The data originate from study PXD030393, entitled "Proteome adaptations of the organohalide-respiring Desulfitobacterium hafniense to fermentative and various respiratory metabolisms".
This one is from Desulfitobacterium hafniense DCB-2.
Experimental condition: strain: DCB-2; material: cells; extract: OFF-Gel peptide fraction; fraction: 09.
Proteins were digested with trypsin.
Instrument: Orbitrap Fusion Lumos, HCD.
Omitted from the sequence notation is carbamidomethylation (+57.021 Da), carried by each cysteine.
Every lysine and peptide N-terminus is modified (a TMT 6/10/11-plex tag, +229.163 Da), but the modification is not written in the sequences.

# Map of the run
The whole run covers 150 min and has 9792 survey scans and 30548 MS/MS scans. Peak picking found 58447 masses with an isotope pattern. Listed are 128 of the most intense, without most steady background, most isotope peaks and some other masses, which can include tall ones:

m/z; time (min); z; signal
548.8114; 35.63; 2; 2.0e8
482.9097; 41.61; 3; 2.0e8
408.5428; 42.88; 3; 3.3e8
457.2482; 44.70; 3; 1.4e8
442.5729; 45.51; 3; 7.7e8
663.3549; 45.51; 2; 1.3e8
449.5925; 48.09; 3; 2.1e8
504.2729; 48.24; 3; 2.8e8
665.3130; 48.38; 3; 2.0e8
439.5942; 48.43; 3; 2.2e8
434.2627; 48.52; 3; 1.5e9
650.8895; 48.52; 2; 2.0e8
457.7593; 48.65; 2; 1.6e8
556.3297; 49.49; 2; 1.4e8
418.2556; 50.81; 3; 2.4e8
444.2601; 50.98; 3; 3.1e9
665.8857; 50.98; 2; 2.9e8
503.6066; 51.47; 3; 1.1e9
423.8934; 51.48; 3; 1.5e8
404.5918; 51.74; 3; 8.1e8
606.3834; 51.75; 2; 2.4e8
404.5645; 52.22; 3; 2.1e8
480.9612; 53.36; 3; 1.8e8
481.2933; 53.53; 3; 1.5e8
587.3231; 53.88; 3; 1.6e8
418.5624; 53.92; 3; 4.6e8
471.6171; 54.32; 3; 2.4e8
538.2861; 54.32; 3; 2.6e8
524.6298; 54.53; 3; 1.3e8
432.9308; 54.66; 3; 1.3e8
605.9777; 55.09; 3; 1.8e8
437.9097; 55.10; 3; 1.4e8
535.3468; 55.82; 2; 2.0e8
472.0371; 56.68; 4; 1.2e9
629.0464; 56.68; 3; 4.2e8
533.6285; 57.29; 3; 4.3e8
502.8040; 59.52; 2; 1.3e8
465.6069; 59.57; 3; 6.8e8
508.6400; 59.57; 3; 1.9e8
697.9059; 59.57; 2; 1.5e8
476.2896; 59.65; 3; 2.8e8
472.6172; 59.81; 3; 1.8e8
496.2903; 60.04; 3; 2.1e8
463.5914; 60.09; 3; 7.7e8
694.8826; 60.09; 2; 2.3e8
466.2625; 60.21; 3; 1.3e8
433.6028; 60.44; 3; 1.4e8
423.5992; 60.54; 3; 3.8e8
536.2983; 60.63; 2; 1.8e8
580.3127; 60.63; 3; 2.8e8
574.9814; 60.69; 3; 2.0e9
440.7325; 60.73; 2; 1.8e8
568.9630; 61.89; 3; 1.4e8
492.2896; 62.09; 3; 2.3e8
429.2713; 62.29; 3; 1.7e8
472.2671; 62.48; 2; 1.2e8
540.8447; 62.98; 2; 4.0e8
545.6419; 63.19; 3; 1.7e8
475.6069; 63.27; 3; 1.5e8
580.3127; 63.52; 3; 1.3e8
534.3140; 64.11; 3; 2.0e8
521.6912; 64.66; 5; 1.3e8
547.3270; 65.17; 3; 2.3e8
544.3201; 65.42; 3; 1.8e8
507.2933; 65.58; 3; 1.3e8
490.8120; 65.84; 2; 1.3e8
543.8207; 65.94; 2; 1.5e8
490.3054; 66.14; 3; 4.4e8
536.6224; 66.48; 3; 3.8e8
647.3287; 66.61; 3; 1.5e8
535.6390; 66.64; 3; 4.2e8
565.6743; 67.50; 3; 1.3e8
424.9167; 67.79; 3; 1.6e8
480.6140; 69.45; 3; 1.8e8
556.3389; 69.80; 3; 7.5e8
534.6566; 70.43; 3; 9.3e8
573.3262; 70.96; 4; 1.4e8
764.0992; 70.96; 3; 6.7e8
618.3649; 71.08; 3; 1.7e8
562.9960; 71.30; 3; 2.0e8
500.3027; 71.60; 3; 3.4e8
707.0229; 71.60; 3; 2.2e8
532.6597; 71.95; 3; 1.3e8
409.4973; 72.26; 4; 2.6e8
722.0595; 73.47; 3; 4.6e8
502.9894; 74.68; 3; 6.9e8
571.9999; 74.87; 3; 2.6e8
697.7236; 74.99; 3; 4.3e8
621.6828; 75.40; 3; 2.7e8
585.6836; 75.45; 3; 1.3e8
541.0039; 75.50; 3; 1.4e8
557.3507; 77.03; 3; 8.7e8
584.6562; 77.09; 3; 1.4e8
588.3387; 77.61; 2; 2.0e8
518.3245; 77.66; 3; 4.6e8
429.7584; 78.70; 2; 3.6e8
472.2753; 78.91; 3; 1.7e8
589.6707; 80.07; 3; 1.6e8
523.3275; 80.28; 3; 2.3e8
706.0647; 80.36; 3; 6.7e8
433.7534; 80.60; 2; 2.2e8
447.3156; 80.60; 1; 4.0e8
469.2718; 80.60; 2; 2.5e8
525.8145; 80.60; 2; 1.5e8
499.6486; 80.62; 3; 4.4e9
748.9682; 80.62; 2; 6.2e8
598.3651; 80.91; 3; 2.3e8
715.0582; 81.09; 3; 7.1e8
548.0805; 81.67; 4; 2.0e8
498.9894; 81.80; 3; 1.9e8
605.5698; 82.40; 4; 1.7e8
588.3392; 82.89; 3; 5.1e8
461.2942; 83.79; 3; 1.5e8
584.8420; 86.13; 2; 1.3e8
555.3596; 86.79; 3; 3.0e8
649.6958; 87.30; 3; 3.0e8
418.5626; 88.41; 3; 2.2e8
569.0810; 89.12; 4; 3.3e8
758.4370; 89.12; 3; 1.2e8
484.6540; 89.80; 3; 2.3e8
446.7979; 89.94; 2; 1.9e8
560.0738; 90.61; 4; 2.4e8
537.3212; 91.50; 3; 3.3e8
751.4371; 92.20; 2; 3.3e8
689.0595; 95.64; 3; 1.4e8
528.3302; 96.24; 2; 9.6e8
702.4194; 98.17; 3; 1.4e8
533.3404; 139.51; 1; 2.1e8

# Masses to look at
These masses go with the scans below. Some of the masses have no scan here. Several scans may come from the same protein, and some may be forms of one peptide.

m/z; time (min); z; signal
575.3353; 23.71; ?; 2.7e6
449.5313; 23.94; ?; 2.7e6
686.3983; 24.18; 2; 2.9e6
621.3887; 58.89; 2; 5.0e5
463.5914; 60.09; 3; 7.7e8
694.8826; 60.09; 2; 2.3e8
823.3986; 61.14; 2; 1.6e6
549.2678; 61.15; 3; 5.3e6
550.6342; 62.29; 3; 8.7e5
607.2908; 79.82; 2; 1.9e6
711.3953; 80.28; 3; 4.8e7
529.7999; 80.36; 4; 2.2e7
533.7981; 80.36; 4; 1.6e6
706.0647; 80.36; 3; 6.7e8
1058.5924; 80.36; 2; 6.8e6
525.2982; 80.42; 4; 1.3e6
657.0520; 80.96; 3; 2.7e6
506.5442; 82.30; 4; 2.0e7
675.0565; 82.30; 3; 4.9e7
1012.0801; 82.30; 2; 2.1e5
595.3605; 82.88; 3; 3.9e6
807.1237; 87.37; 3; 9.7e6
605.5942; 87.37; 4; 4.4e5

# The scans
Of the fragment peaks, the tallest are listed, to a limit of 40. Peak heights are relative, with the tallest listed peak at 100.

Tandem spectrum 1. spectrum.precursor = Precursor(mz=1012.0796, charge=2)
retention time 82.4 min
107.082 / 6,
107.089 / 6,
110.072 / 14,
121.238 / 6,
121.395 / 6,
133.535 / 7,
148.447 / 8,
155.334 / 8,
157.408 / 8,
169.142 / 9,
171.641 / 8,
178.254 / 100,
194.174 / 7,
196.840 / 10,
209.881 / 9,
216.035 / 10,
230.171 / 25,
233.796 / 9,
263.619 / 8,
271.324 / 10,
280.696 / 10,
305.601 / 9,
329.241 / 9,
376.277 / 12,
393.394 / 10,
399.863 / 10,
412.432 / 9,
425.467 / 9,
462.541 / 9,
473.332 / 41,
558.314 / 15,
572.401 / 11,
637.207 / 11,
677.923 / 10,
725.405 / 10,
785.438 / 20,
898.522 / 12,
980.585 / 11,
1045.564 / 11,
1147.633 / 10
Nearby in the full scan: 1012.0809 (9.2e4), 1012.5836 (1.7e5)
Fragment matches: 376.277 y1 +K, 473.332 y2 +P, 558.314 b4, 785.438 b6 +LN, 898.522 b7 +L, 1045.564 b8 +M(+15.99), 110.072 immonium H, 230.171 cleaved tag
Likeliest peptide: DAAALNLM(+15.99)PASIHPK
Assignment confidence: strong
From: Cysteine--tRNA ligase (cysS, B8G1U2)

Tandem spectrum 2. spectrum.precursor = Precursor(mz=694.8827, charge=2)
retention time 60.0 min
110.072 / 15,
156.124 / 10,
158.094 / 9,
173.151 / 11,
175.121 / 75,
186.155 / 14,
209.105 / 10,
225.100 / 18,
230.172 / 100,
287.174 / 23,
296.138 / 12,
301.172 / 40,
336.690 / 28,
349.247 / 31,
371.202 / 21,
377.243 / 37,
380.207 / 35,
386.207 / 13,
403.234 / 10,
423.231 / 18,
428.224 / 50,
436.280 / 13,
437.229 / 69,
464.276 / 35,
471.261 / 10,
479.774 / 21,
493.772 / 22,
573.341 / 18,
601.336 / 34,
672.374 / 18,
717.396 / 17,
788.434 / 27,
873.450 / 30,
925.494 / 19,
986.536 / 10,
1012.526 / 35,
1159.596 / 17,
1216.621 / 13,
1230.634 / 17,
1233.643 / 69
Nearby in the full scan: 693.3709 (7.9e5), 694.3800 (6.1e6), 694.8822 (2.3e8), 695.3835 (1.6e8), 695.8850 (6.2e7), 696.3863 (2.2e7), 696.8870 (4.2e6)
Fragment matches: 175.121 y1 +R, 403.234 y3 +VE, 717.396 y6 +SNI, 788.434 y7 +A, 925.494 y8 +H, 1012.526 y9 +S, 377.243 b1 +F, 464.276 b2 +S, 601.336 b3 +H, 672.374 b4 +A, 380.207 b5++ +S, 873.450 b6 +N, 437.229 b6++, 986.536 b7 +I, 493.772 b7++, 158.094 y1-NH3, 386.207 y3-NH3, 371.202 b5-H2O++, 428.224 b6-H2O++, 349.247 a1, 436.280 a2, 573.341 a3, 209.105 HA internal, 225.100 SH internal, 296.138 SHA internal, 110.072 immonium H, 230.172 cleaved tag
Likeliest peptide: FSHASNIVER
Assignment confidence: very strong
From: CoA-binding domain protein (Dhaf_3087, B8G049)

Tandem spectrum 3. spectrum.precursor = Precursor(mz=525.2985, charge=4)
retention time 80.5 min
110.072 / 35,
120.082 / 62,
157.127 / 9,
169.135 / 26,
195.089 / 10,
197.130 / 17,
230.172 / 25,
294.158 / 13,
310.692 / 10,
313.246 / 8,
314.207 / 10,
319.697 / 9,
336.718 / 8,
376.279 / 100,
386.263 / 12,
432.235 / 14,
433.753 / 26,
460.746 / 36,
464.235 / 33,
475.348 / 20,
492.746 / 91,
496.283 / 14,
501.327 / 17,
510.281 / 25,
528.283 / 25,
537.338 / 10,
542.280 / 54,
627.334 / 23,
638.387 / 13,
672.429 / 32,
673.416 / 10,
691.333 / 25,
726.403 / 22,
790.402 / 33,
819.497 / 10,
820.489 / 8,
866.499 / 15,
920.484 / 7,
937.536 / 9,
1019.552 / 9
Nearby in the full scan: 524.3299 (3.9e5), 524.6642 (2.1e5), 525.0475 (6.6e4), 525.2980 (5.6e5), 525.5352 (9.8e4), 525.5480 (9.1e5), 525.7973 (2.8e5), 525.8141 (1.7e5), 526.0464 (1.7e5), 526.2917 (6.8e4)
Fragment matches: 376.279 y1 +K, 475.348 y2 +V, 672.429 y4 +NT(-18.01), 336.718 y4++, 819.497 y5 +F, 691.333 b4, 790.402 b5 +V, 464.235 b6++ +H, 492.746 b7++ +G, 542.280 b8++ +V, 627.334 b4-CH4SO, 726.403 b5-CH4SO, 920.484 b7-CH4SO, 1019.552 b8-CH4SO, 169.135 VP-CO internal, 195.089 HG internal, 197.130 VP internal, 294.158 VHG internal, 110.072 immonium H, 120.082 immonium F, 230.172 cleaved tag
Likeliest peptide: M(+15.99)GQEVHGVPVFNT(-18.01)VK
Assignment confidence: strong
From: CoA-binding domain protein (Dhaf_3087, B8G049)

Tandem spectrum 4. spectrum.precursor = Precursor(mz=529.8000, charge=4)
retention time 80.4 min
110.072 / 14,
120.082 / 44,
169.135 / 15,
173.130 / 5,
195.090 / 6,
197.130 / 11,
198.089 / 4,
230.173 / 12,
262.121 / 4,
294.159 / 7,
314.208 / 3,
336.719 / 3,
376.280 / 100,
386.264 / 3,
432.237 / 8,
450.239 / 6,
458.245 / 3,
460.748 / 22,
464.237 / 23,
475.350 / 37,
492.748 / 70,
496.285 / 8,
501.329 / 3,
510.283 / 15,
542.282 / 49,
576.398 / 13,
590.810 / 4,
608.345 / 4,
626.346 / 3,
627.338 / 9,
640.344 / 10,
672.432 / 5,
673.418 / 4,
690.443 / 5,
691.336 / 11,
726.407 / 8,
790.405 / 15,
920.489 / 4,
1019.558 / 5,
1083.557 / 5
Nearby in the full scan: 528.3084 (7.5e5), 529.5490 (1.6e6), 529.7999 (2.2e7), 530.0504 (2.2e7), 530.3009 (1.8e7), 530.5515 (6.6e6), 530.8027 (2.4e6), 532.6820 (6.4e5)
Against scan 3, this peptide measures about 18.01 Da heavier. The peaks in common include scan 3's b4, b5, b6++, b7++, b8++, y1 and y2. Moved by the same mass: scan 3's y4 to 690.443.
Fragment matches: 376.280 y1 +K, 475.350 y2 +V, 576.398 y3 +T, 690.443 y4 +N, 691.336 b4, 790.405 b5 +V, 464.237 b6++ +H, 492.748 b7++ +G, 1083.557 b8 +V, 542.282 b8++, 590.810 b9++ +P, 640.344 b10++ +V, 672.432 y4-H2O, 673.418 y4-NH3, 336.719 y4-H2O++, 627.338 b4-CH4SO, 726.407 b5-CH4SO, 920.489 b7-CH4SO, 1019.558 b8-CH4SO, 169.135 VP-CO internal, 195.090 HG internal, 197.130 VP internal, 262.121 FN internal, 294.159 VHG internal, 458.245 PVFN internal, 110.072 immonium H, 120.082 immonium F, 230.173 cleaved tag
Likeliest peptide: M(+15.99)GQEVHGVPVFNTVK
Assignment confidence: very strong
From: CoA-binding domain protein (Dhaf_3087, B8G049)

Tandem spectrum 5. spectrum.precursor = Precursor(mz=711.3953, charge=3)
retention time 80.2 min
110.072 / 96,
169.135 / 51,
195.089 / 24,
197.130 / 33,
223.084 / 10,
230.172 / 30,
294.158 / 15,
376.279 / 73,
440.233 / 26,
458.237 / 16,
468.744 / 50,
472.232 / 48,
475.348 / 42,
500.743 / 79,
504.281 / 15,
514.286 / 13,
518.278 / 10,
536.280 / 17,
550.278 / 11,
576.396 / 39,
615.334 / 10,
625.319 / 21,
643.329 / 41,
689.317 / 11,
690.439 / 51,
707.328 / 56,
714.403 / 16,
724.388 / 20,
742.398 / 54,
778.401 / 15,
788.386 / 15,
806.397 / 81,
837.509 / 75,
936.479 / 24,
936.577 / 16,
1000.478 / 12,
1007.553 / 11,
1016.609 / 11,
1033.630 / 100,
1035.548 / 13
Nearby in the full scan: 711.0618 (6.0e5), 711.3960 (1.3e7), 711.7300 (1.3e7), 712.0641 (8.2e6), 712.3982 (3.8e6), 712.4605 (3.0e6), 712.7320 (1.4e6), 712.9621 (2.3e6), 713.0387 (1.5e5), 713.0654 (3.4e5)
Relative to scan 4, this peptide measures about 15.99 Da heavier. Recurring here: that scan's y1, y2, y3 and y4. Moved by the same mass, divided by the ion's charge: that scan's b4 to 707.328, b5 to 806.397, b6++ to 472.232, b7++ to 500.743, b8++ to 550.278.
Fragment matches: 376.279 y1 +K, 475.348 y2 +V, 576.396 y3 +T, 690.439 y4 +N, 837.509 y5 +F, 936.577 y6 +V, 1033.630 y7 +P, 707.328 b4, 806.397 b5 +V, 472.232 b6++ +H, 1000.478 b7 +G, 500.743 b7++, 550.278 b8++ +V, 1016.609 y7-NH3, 689.317 b4-H2O, 788.386 b5-H2O, 778.401 a5, 169.135 VP-CO internal, 195.089 HG internal, 197.130 VP internal, 294.158 VHG internal, 110.072 immonium H, 230.172 cleaved tag
Likeliest peptide: M(+31.99)GQEVHGVPVFNTVK
Assignment confidence: strong
From: CoA-binding domain protein (Dhaf_3087, B8G049)

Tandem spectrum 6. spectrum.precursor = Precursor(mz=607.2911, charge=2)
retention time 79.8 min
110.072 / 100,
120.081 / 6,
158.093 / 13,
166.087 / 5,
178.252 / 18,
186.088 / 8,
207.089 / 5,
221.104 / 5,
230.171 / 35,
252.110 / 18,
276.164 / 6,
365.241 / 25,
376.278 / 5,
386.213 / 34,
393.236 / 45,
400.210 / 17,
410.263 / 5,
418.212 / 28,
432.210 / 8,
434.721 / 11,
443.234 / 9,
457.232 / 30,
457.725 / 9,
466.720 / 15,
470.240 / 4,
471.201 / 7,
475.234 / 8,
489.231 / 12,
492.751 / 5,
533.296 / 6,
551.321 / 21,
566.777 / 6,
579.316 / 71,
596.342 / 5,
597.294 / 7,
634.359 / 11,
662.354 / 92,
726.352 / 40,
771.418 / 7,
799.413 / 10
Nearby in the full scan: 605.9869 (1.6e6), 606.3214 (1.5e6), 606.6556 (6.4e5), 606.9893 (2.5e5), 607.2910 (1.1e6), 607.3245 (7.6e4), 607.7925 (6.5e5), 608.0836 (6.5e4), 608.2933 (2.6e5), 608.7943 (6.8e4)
Fragment matches: 166.087 y1 +F, 393.236 b1 +Y, 579.316 b2 +W, 726.352 b3 +M(+15.99), 432.210 b4++ +H, 489.231 b5++ +N, 471.201 y4-NH3, 662.354 b3-CH4SO, 799.413 b4-CH4SO, 365.241 a1, 551.321 a2, 158.093 NA-CO internal, 186.088 NA internal, 252.110 HN internal, 110.072 immonium H, 120.081 immonium F, 230.171 cleaved tag
Likeliest peptide: YWM(+15.99)HNAF
Assignment confidence: very strong
From: Cysteine--tRNA ligase (cysS, B8G1U2)

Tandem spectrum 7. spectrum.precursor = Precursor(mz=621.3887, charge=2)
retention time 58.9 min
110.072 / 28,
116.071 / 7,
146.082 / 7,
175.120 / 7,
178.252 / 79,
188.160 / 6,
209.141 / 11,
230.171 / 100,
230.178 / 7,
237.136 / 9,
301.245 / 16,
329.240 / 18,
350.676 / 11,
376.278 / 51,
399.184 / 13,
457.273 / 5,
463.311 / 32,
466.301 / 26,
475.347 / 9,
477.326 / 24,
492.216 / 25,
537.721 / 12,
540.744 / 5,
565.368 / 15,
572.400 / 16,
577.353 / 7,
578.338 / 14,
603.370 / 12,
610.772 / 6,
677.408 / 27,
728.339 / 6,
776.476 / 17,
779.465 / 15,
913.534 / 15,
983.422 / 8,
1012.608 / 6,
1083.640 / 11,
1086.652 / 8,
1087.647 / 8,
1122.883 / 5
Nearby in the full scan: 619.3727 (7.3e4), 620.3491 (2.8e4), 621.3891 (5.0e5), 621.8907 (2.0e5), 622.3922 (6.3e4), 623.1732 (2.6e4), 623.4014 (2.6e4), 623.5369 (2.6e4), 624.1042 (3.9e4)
Fragment matches: 376.278 y1 +K, 463.311 y2 +S, 578.338 y3 +D, 677.408 y4 +V, 776.476 y5 +V, 913.534 y6 +H, 457.273 y6++, 329.240 b1 +V, 466.301 b2 +H, 565.368 b3 +V, 779.465 b5 +VD, 301.245 a1, 110.072 immonium H, 230.171 cleaved tag
Likeliest peptide: VHVVDSK
Assignment confidence: very strong
From: DegV family protein (Dhaf_2314, B8FTB1)

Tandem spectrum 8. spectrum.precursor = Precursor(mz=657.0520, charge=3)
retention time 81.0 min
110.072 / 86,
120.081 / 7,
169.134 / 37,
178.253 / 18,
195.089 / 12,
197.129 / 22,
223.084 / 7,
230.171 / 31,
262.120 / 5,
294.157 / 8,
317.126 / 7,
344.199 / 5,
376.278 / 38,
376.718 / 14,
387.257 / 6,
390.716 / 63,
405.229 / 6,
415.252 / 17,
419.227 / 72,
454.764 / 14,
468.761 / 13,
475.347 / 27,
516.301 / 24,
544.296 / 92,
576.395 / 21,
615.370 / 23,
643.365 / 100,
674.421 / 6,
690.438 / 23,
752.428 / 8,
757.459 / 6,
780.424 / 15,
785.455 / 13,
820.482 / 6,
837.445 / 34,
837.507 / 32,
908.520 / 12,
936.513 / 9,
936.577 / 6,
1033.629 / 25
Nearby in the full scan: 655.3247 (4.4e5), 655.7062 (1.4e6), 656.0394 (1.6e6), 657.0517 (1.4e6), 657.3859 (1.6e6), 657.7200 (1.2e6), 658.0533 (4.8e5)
Compared with scan 4, the neutral mass is about 147.04 Da lighter. Recurring here: that scan's y1, y2, y3 and y4. Shifted by that mass, divided by the ion's charge: that scan's b4 to 544.296 (b3 here), b5 to 643.365 (b4 here), b6++ to 390.716 (b5++ here), b7++ to 419.227 (b6++ here), b8 to 936.513 (b7 here).
Fragment matches: 376.278 y1 +K, 475.347 y2 +V, 576.395 y3 +T, 690.438 y4 +N, 837.507 y5 +F, 936.577 y6 +V, 1033.629 y7 +P, 415.252 b2 +GQ, 544.296 b3 +E, 643.365 b4 +V, 780.424 b5 +H, 390.716 b5++, 837.445 b6 +G, 419.227 b6++, 936.513 b7 +V, 468.761 b7++, 820.482 y5-NH3, 387.257 a2, 516.301 a3, 615.370 a4, 752.428 a5, 908.520 a7, 169.134 VP-CO internal, 195.089 HG internal, 197.129 VP internal, 262.120 FN internal, 294.157 VHG internal, 344.199 PVF internal, 110.072 immonium H, 120.081 immonium F, 230.171 cleaved tag
Likeliest peptide: GQEVHGVPVFNTVK
Assignment confidence: very strong
From: CoA-binding domain protein (Dhaf_3087, B8G049)

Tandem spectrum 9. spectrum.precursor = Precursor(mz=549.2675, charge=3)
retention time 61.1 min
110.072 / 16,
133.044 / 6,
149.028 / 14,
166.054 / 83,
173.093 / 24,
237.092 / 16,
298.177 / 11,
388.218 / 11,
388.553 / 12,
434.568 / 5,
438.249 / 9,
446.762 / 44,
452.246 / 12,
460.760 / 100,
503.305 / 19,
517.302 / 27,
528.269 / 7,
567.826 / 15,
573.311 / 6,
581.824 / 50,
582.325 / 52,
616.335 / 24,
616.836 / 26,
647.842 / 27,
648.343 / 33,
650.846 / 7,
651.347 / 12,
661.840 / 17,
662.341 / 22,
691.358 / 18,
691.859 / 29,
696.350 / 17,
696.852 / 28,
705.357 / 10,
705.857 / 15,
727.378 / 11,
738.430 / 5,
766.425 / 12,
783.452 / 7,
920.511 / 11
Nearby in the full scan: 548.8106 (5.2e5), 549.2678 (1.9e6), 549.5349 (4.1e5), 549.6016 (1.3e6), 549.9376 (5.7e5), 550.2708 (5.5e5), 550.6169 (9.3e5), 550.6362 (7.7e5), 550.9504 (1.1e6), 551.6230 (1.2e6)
Fragment matches: 166.054 y1 +M(+15.99), 237.092 y2 +A, 783.452 b5, 920.511 b6 +H, 460.760 b6++, 517.302 b7++ +I, 581.824 b8++ +E, 661.840 b9++ +C, 705.357 b10++ +S, 173.093 y2-CH4SO, 766.425 b5-NH3, 452.246 b6-NH3++, 573.311 b8-NH3++, 696.350 b10-H2O++, 110.072 immonium H, 133.044 immonium C(cam), 582.325 b8++ isotope, 662.341 b9++ isotope, 696.852 b10-H2O++ isotope, 705.857 b10++ isotope
Likeliest peptide: GRPGWHIECSAM(+15.99)
Assignment confidence: very strong
From: Cysteine--tRNA ligase (cysS, B8G1U2)

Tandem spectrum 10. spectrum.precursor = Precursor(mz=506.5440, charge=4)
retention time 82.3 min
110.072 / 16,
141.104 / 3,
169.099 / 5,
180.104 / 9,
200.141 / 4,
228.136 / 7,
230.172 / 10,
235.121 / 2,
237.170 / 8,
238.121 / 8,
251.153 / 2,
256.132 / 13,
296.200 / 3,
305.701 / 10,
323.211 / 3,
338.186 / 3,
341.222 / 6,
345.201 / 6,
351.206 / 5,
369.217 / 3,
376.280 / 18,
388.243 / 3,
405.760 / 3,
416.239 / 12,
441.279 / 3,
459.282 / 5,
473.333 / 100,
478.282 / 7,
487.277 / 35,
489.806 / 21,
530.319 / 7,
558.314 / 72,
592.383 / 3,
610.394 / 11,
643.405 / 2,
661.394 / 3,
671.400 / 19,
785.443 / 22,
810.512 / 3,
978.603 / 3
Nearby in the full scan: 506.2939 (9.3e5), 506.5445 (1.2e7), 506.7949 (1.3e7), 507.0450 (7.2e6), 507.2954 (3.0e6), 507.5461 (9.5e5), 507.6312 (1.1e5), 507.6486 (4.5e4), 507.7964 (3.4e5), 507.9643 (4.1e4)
The same neutral mass as scan 1, in a different charge state and at about the same time. The peaks in common include that scan's b4, b6, y1 and y2.
Fragment matches: 376.280 y1 +K, 473.333 y2 +P, 237.170 y2++, 610.394 y3 +H, 305.701 y3++, 810.512 y5 +SI, 405.760 y5++, 441.279 y6++ +A, 978.603 y7 +P, 489.806 y7++, 345.201 b1 +D, 416.239 b2 +A, 487.277 b3 +A, 558.314 b4 +A, 671.400 b5 +L, 785.443 b6 +N, 592.383 y3-H2O, 388.243 a2, 459.282 a3, 530.319 a4, 643.405 a5, 141.104 PA-CO internal, 169.099 PA internal, 200.141 LN-CO internal, 228.136 LN internal, 235.121 HP internal, 238.121 PAS-H2O internal, 251.153 IH internal, 256.132 PAS internal, 338.186 SIH internal, 341.222 LNL internal, 369.217 PASI internal, 110.072 immonium H, 230.172 cleaved tag
Likeliest peptide: DAAALNLM(+15.99)PASIHPK
Assignment confidence: very strong
From: Cysteine--tRNA ligase (cysS, B8G1U2)

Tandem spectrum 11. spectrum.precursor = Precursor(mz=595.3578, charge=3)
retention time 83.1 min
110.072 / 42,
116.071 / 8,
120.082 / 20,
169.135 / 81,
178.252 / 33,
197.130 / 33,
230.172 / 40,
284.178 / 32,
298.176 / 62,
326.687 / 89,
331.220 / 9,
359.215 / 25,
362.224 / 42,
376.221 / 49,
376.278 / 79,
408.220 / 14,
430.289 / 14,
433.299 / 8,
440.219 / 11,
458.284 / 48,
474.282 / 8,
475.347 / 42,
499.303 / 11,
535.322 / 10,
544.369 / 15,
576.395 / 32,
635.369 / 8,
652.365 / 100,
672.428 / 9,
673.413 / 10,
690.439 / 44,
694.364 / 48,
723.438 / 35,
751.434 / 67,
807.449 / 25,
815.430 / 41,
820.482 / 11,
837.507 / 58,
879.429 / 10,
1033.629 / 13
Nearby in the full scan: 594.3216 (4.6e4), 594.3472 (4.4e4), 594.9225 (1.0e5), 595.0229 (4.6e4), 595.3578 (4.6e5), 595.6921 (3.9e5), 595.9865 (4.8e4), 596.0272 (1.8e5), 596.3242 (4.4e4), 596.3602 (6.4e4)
Compared with scan 8, the neutral mass is about 185.08 Da lighter. The peaks in common include that scan's y1, y2, y3, y4, y5 and y7. Shifted by that mass, divided by the ion's charge: scan 8's b3 to 359.215 (b1 here), b4 to 458.284 (b2 here), b5++ to 298.176 (b3++ here), b6 to 652.365 (b4 here), b6++ to 326.687 (b4++ here).
Fragment matches: 376.278 y1 +K, 475.347 y2 +V, 576.395 y3 +T, 690.439 y4 +N, 837.507 y5 +F, 1033.629 y7 +PV, 359.215 b1 +E, 458.284 b2 +V, 298.176 b3++ +H, 652.365 b4 +G, 326.687 b4++, 751.434 b5 +V, 376.221 b5++, 474.282 b7++ +PV, 672.428 y4-H2O, 673.413 y4-NH3, 820.482 y5-NH3, 331.220 a1, 430.289 a2, 723.438 a5, 169.135 VP-CO internal, 197.130 VP internal, 110.072 immonium H, 120.082 immonium F, 230.172 cleaved tag
Likeliest peptide: EVHGVPVFNTVK
Assignment confidence: very strong
From: CoA-binding domain protein (Dhaf_3087, B8G049)

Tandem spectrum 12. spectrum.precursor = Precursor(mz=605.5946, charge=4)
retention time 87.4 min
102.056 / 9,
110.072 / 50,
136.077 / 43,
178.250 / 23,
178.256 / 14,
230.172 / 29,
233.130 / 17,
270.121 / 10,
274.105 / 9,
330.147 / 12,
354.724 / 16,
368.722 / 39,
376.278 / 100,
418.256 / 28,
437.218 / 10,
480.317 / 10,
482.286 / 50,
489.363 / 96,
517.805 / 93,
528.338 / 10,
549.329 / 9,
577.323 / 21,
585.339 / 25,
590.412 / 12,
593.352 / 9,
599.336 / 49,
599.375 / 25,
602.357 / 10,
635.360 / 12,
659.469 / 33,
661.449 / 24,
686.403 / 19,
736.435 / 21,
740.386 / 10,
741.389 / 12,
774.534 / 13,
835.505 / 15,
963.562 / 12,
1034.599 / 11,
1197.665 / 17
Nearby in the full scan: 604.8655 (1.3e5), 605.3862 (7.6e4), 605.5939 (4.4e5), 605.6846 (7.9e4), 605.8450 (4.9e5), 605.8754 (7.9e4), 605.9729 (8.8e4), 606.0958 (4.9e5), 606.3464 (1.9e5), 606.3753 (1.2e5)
Fragment matches: 376.278 y1 +K, 489.363 y2 +L, 659.469 y4 +GL, 528.338 b3 +AIN, 599.375 b4 +A, 736.435 b5 +H, 368.722 b5++, 835.505 b6 +V, 418.256 b6++, 963.562 b7 +Q, 482.286 b7++, 1034.599 b8 +A, 517.805 b8++, 1197.665 b9 +Y, 599.336 b9++, 274.105 SEG internal, 102.056 immonium E, 110.072 immonium H, 136.077 immonium Y, 230.172 cleaved tag
Likeliest peptide: AINAHVQAYPYSSEGLLK
Assignment confidence: very strong
From: Cysteine--tRNA ligase (cysS, B8G1U2)

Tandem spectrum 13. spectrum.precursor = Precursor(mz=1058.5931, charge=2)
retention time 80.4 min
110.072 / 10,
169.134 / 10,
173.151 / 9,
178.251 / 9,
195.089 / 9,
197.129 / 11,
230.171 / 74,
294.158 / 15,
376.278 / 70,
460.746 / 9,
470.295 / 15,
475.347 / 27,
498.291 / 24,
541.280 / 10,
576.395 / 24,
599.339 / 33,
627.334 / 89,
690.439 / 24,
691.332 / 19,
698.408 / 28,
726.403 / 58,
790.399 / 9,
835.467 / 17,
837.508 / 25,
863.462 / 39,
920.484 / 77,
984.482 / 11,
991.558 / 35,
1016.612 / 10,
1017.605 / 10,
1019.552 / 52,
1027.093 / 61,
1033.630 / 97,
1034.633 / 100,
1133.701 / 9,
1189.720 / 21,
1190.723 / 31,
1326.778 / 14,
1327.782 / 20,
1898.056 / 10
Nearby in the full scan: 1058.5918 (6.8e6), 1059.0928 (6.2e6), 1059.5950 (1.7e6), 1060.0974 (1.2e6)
The same neutral mass as scan 4, at another charge and at about the same time. Shared peaks include that scan's b4, b5, y1, y2, y3 and y4.
Fragment matches: 376.278 y1 +K, 475.347 y2 +V, 576.395 y3 +T, 690.439 y4 +N, 837.508 y5 +F, 1033.630 y7 +PV, 1189.720 y9 +GV, 1326.778 y10 +H, 691.332 b4, 790.399 b5 +V, 984.482 b7 +HG, 1016.612 y7-NH3, 498.291 b3-CH4SO, 627.334 b4-CH4SO, 726.403 b5-CH4SO, 863.462 b6-CH4SO, 920.484 b7-CH4SO, 1019.552 b8-CH4SO, 294.158 VHG internal, 110.072 immonium H, 230.171 cleaved tag, 1034.633 y7 isotope, 1327.782 y10 isotope
Likeliest peptide: M(+15.99)GQEVHGVPVFNTVK
Assignment confidence: very strong
From: CoA-binding domain protein (Dhaf_3087, B8G049)

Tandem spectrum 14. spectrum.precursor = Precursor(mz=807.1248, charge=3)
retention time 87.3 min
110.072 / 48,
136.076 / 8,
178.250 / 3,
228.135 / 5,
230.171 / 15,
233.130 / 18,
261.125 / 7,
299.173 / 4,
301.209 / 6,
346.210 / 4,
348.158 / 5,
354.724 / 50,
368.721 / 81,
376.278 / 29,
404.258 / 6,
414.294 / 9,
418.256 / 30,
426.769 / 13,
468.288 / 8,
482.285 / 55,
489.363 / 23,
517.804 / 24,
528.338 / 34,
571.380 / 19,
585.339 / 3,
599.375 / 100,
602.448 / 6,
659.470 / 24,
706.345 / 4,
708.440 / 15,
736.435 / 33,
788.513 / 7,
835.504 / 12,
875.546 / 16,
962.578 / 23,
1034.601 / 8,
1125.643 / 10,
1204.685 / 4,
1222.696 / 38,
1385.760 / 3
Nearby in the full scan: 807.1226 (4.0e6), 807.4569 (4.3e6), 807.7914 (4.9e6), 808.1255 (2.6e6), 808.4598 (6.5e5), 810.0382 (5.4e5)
The same neutral mass as scan 12, at another charge and at about the same time. Shared peaks include scan 12's b6, b6++, b7++, b8, b8++, y1, y2 and y4.
Fragment matches: 376.278 y1 +K, 489.363 y2 +L, 602.448 y3 +L, 659.470 y4 +G, 788.513 y5 +E, 875.546 y6 +S, 962.578 y7 +S, 1125.643 y8 +Y, 1222.696 y9 +P, 1385.760 y10 +Y, 301.209 b1 +A, 414.294 b2 +I, 528.338 b3 +N, 599.375 b4 +A, 736.435 b5 +H, 368.721 b5++, 835.504 b6 +V, 418.256 b6++, 482.285 b7++ +Q, 1034.601 b8 +A, 517.804 b8++, 1204.685 y9-H2O, 571.380 a4, 708.440 a5, 228.135 IN internal, 233.130 YP-CO internal, 261.125 YP internal, 299.173 INA internal, 348.158 PYS internal, 110.072 immonium H, 136.076 immonium Y, 230.171 cleaved tag
Likeliest peptide: AINAHVQAYPYSSEGLLK
Assignment confidence: very strong
From: Cysteine--tRNA ligase (cysS, B8G1U2)

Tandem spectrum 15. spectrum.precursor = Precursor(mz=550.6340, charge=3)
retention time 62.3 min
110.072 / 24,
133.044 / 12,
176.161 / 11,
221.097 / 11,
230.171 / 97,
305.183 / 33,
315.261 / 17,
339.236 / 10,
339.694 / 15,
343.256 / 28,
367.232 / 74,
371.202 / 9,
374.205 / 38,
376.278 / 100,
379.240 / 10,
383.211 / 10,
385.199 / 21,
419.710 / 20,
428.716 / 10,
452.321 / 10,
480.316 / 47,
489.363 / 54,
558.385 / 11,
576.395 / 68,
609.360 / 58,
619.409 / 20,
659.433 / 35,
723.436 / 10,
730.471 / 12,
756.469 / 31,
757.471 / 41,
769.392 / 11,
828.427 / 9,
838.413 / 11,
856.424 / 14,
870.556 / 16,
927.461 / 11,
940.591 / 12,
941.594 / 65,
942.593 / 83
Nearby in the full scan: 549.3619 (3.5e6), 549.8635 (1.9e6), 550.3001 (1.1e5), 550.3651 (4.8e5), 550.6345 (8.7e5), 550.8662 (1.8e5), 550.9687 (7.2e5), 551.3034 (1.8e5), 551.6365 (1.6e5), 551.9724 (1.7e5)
Fragment matches: 376.278 y1 +K, 489.363 y2 +L, 576.395 y3 +S, 723.436 y4 +M(+15.99), 367.232 b1 +H, 480.316 b2 +I, 609.360 b3 +E, 305.183 b3++, 769.392 b4 +C, 385.199 b4++, 856.424 b5 +S, 428.716 b5++, 927.461 b6 +A, 558.385 y3-H2O, 659.433 y4-CH4SO, 730.471 y5-CH4SO, 838.413 b5-H2O, 419.710 b5-H2O++, 339.236 a1, 452.321 a2, 828.427 a5, 110.072 immonium H, 133.044 immonium C(cam), 230.171 cleaved tag
Likeliest peptide: HIECSAM(+15.99)SLK
Assignment confidence: very strong
From: Cysteine--tRNA ligase (cysS, B8G1U2)

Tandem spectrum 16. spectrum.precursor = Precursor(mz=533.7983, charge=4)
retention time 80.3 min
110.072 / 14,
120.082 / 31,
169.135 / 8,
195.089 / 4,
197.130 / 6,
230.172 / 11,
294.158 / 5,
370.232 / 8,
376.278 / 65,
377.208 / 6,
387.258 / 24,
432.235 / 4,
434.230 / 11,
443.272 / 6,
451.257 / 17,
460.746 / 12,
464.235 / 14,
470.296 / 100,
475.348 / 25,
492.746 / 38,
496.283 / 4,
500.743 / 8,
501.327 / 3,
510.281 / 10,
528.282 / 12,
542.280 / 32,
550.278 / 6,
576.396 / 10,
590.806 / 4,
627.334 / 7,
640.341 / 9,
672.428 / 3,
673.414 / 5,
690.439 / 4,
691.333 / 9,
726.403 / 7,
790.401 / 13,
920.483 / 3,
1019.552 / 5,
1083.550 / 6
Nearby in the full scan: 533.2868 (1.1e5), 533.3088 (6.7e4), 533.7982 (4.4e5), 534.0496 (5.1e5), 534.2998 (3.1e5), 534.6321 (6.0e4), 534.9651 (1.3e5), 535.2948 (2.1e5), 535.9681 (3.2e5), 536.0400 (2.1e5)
Fragment matches: 376.278 y1 +K, 475.348 y2 +V, 576.396 y3 +T, 690.439 y4 +N, 500.743 b7++, 550.278 b8++ +V, 672.428 y4-H2O, 673.414 y4-NH3, 294.158 VHG internal, 110.072 immonium H, 120.082 immonium F, 230.172 cleaved tag
Likeliest peptide: M(+31.99)GQEVHGVPVFNTVK
Assignment confidence: weak
From: CoA-binding domain protein (Dhaf_3087, B8G049), if the peptide is right

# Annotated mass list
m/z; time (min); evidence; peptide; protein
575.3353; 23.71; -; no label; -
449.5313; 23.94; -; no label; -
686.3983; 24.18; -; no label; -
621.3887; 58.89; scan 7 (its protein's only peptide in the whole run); VHVVDSK; DegV family protein (B8FTB1) (rests on one peptide)
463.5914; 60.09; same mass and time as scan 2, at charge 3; FSHASNIVER; CoA-binding domain protein (B8G049)
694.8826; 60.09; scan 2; FSHASNIVER; CoA-binding domain protein (B8G049)
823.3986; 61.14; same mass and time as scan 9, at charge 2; GRPGWHIECSAM(+15.99); cysS
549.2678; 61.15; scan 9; GRPGWHIECSAM(+15.99); cysS
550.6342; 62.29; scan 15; HIECSAM(+15.99)SLK; cysS
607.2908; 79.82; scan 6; YWM(+15.99)HNAF; cysS
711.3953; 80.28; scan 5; M(+31.99)GQEVHGVPVFNTVK; CoA-binding domain protein (B8G049)
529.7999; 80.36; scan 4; M(+15.99)GQEVHGVPVFNTVK; CoA-binding domain protein (B8G049)
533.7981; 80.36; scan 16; M(+31.99)GQEVHGVPVFNTVK (only a guess); CoA-binding domain protein (B8G049), if the peptide is right
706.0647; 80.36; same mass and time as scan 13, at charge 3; M(+15.99)GQEVHGVPVFNTVK; CoA-binding domain protein (B8G049)
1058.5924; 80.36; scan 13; M(+15.99)GQEVHGVPVFNTVK; CoA-binding domain protein (B8G049)
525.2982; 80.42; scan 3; M(+15.99)GQEVHGVPVFNT(-18.01)VK; CoA-binding domain protein (B8G049)
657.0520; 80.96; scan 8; GQEVHGVPVFNTVK; CoA-binding domain protein (B8G049)
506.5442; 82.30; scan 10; DAAALNLM(+15.99)PASIHPK; cysS
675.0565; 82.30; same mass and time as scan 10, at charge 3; DAAALNLM(+15.99)PASIHPK; cysS
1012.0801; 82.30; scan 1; DAAALNLM(+15.99)PASIHPK; cysS
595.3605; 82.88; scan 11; EVHGVPVFNTVK; CoA-binding domain protein (B8G049)
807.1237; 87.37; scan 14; AINAHVQAYPYSSEGLLK; cysS
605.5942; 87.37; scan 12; AINAHVQAYPYSSEGLLK; cysS

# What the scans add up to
- Scans 1, 6, 9, 10, 12, 14 and 15: 5 peptides of Cysteine--tRNA ligase (cysS, B8G1U2). These scans cover residues 100-114, 201-215, 254-260 and 381-398 of its 477 residues.
- Scans 2, 3, 4, 5, 8, 11 and 13: 4 peptides of CoA-binding domain protein (Dhaf_3087, B8G049). These scans cover residues 44-58 and 253-262 of its 298 residues. Scan 16 may belong here too.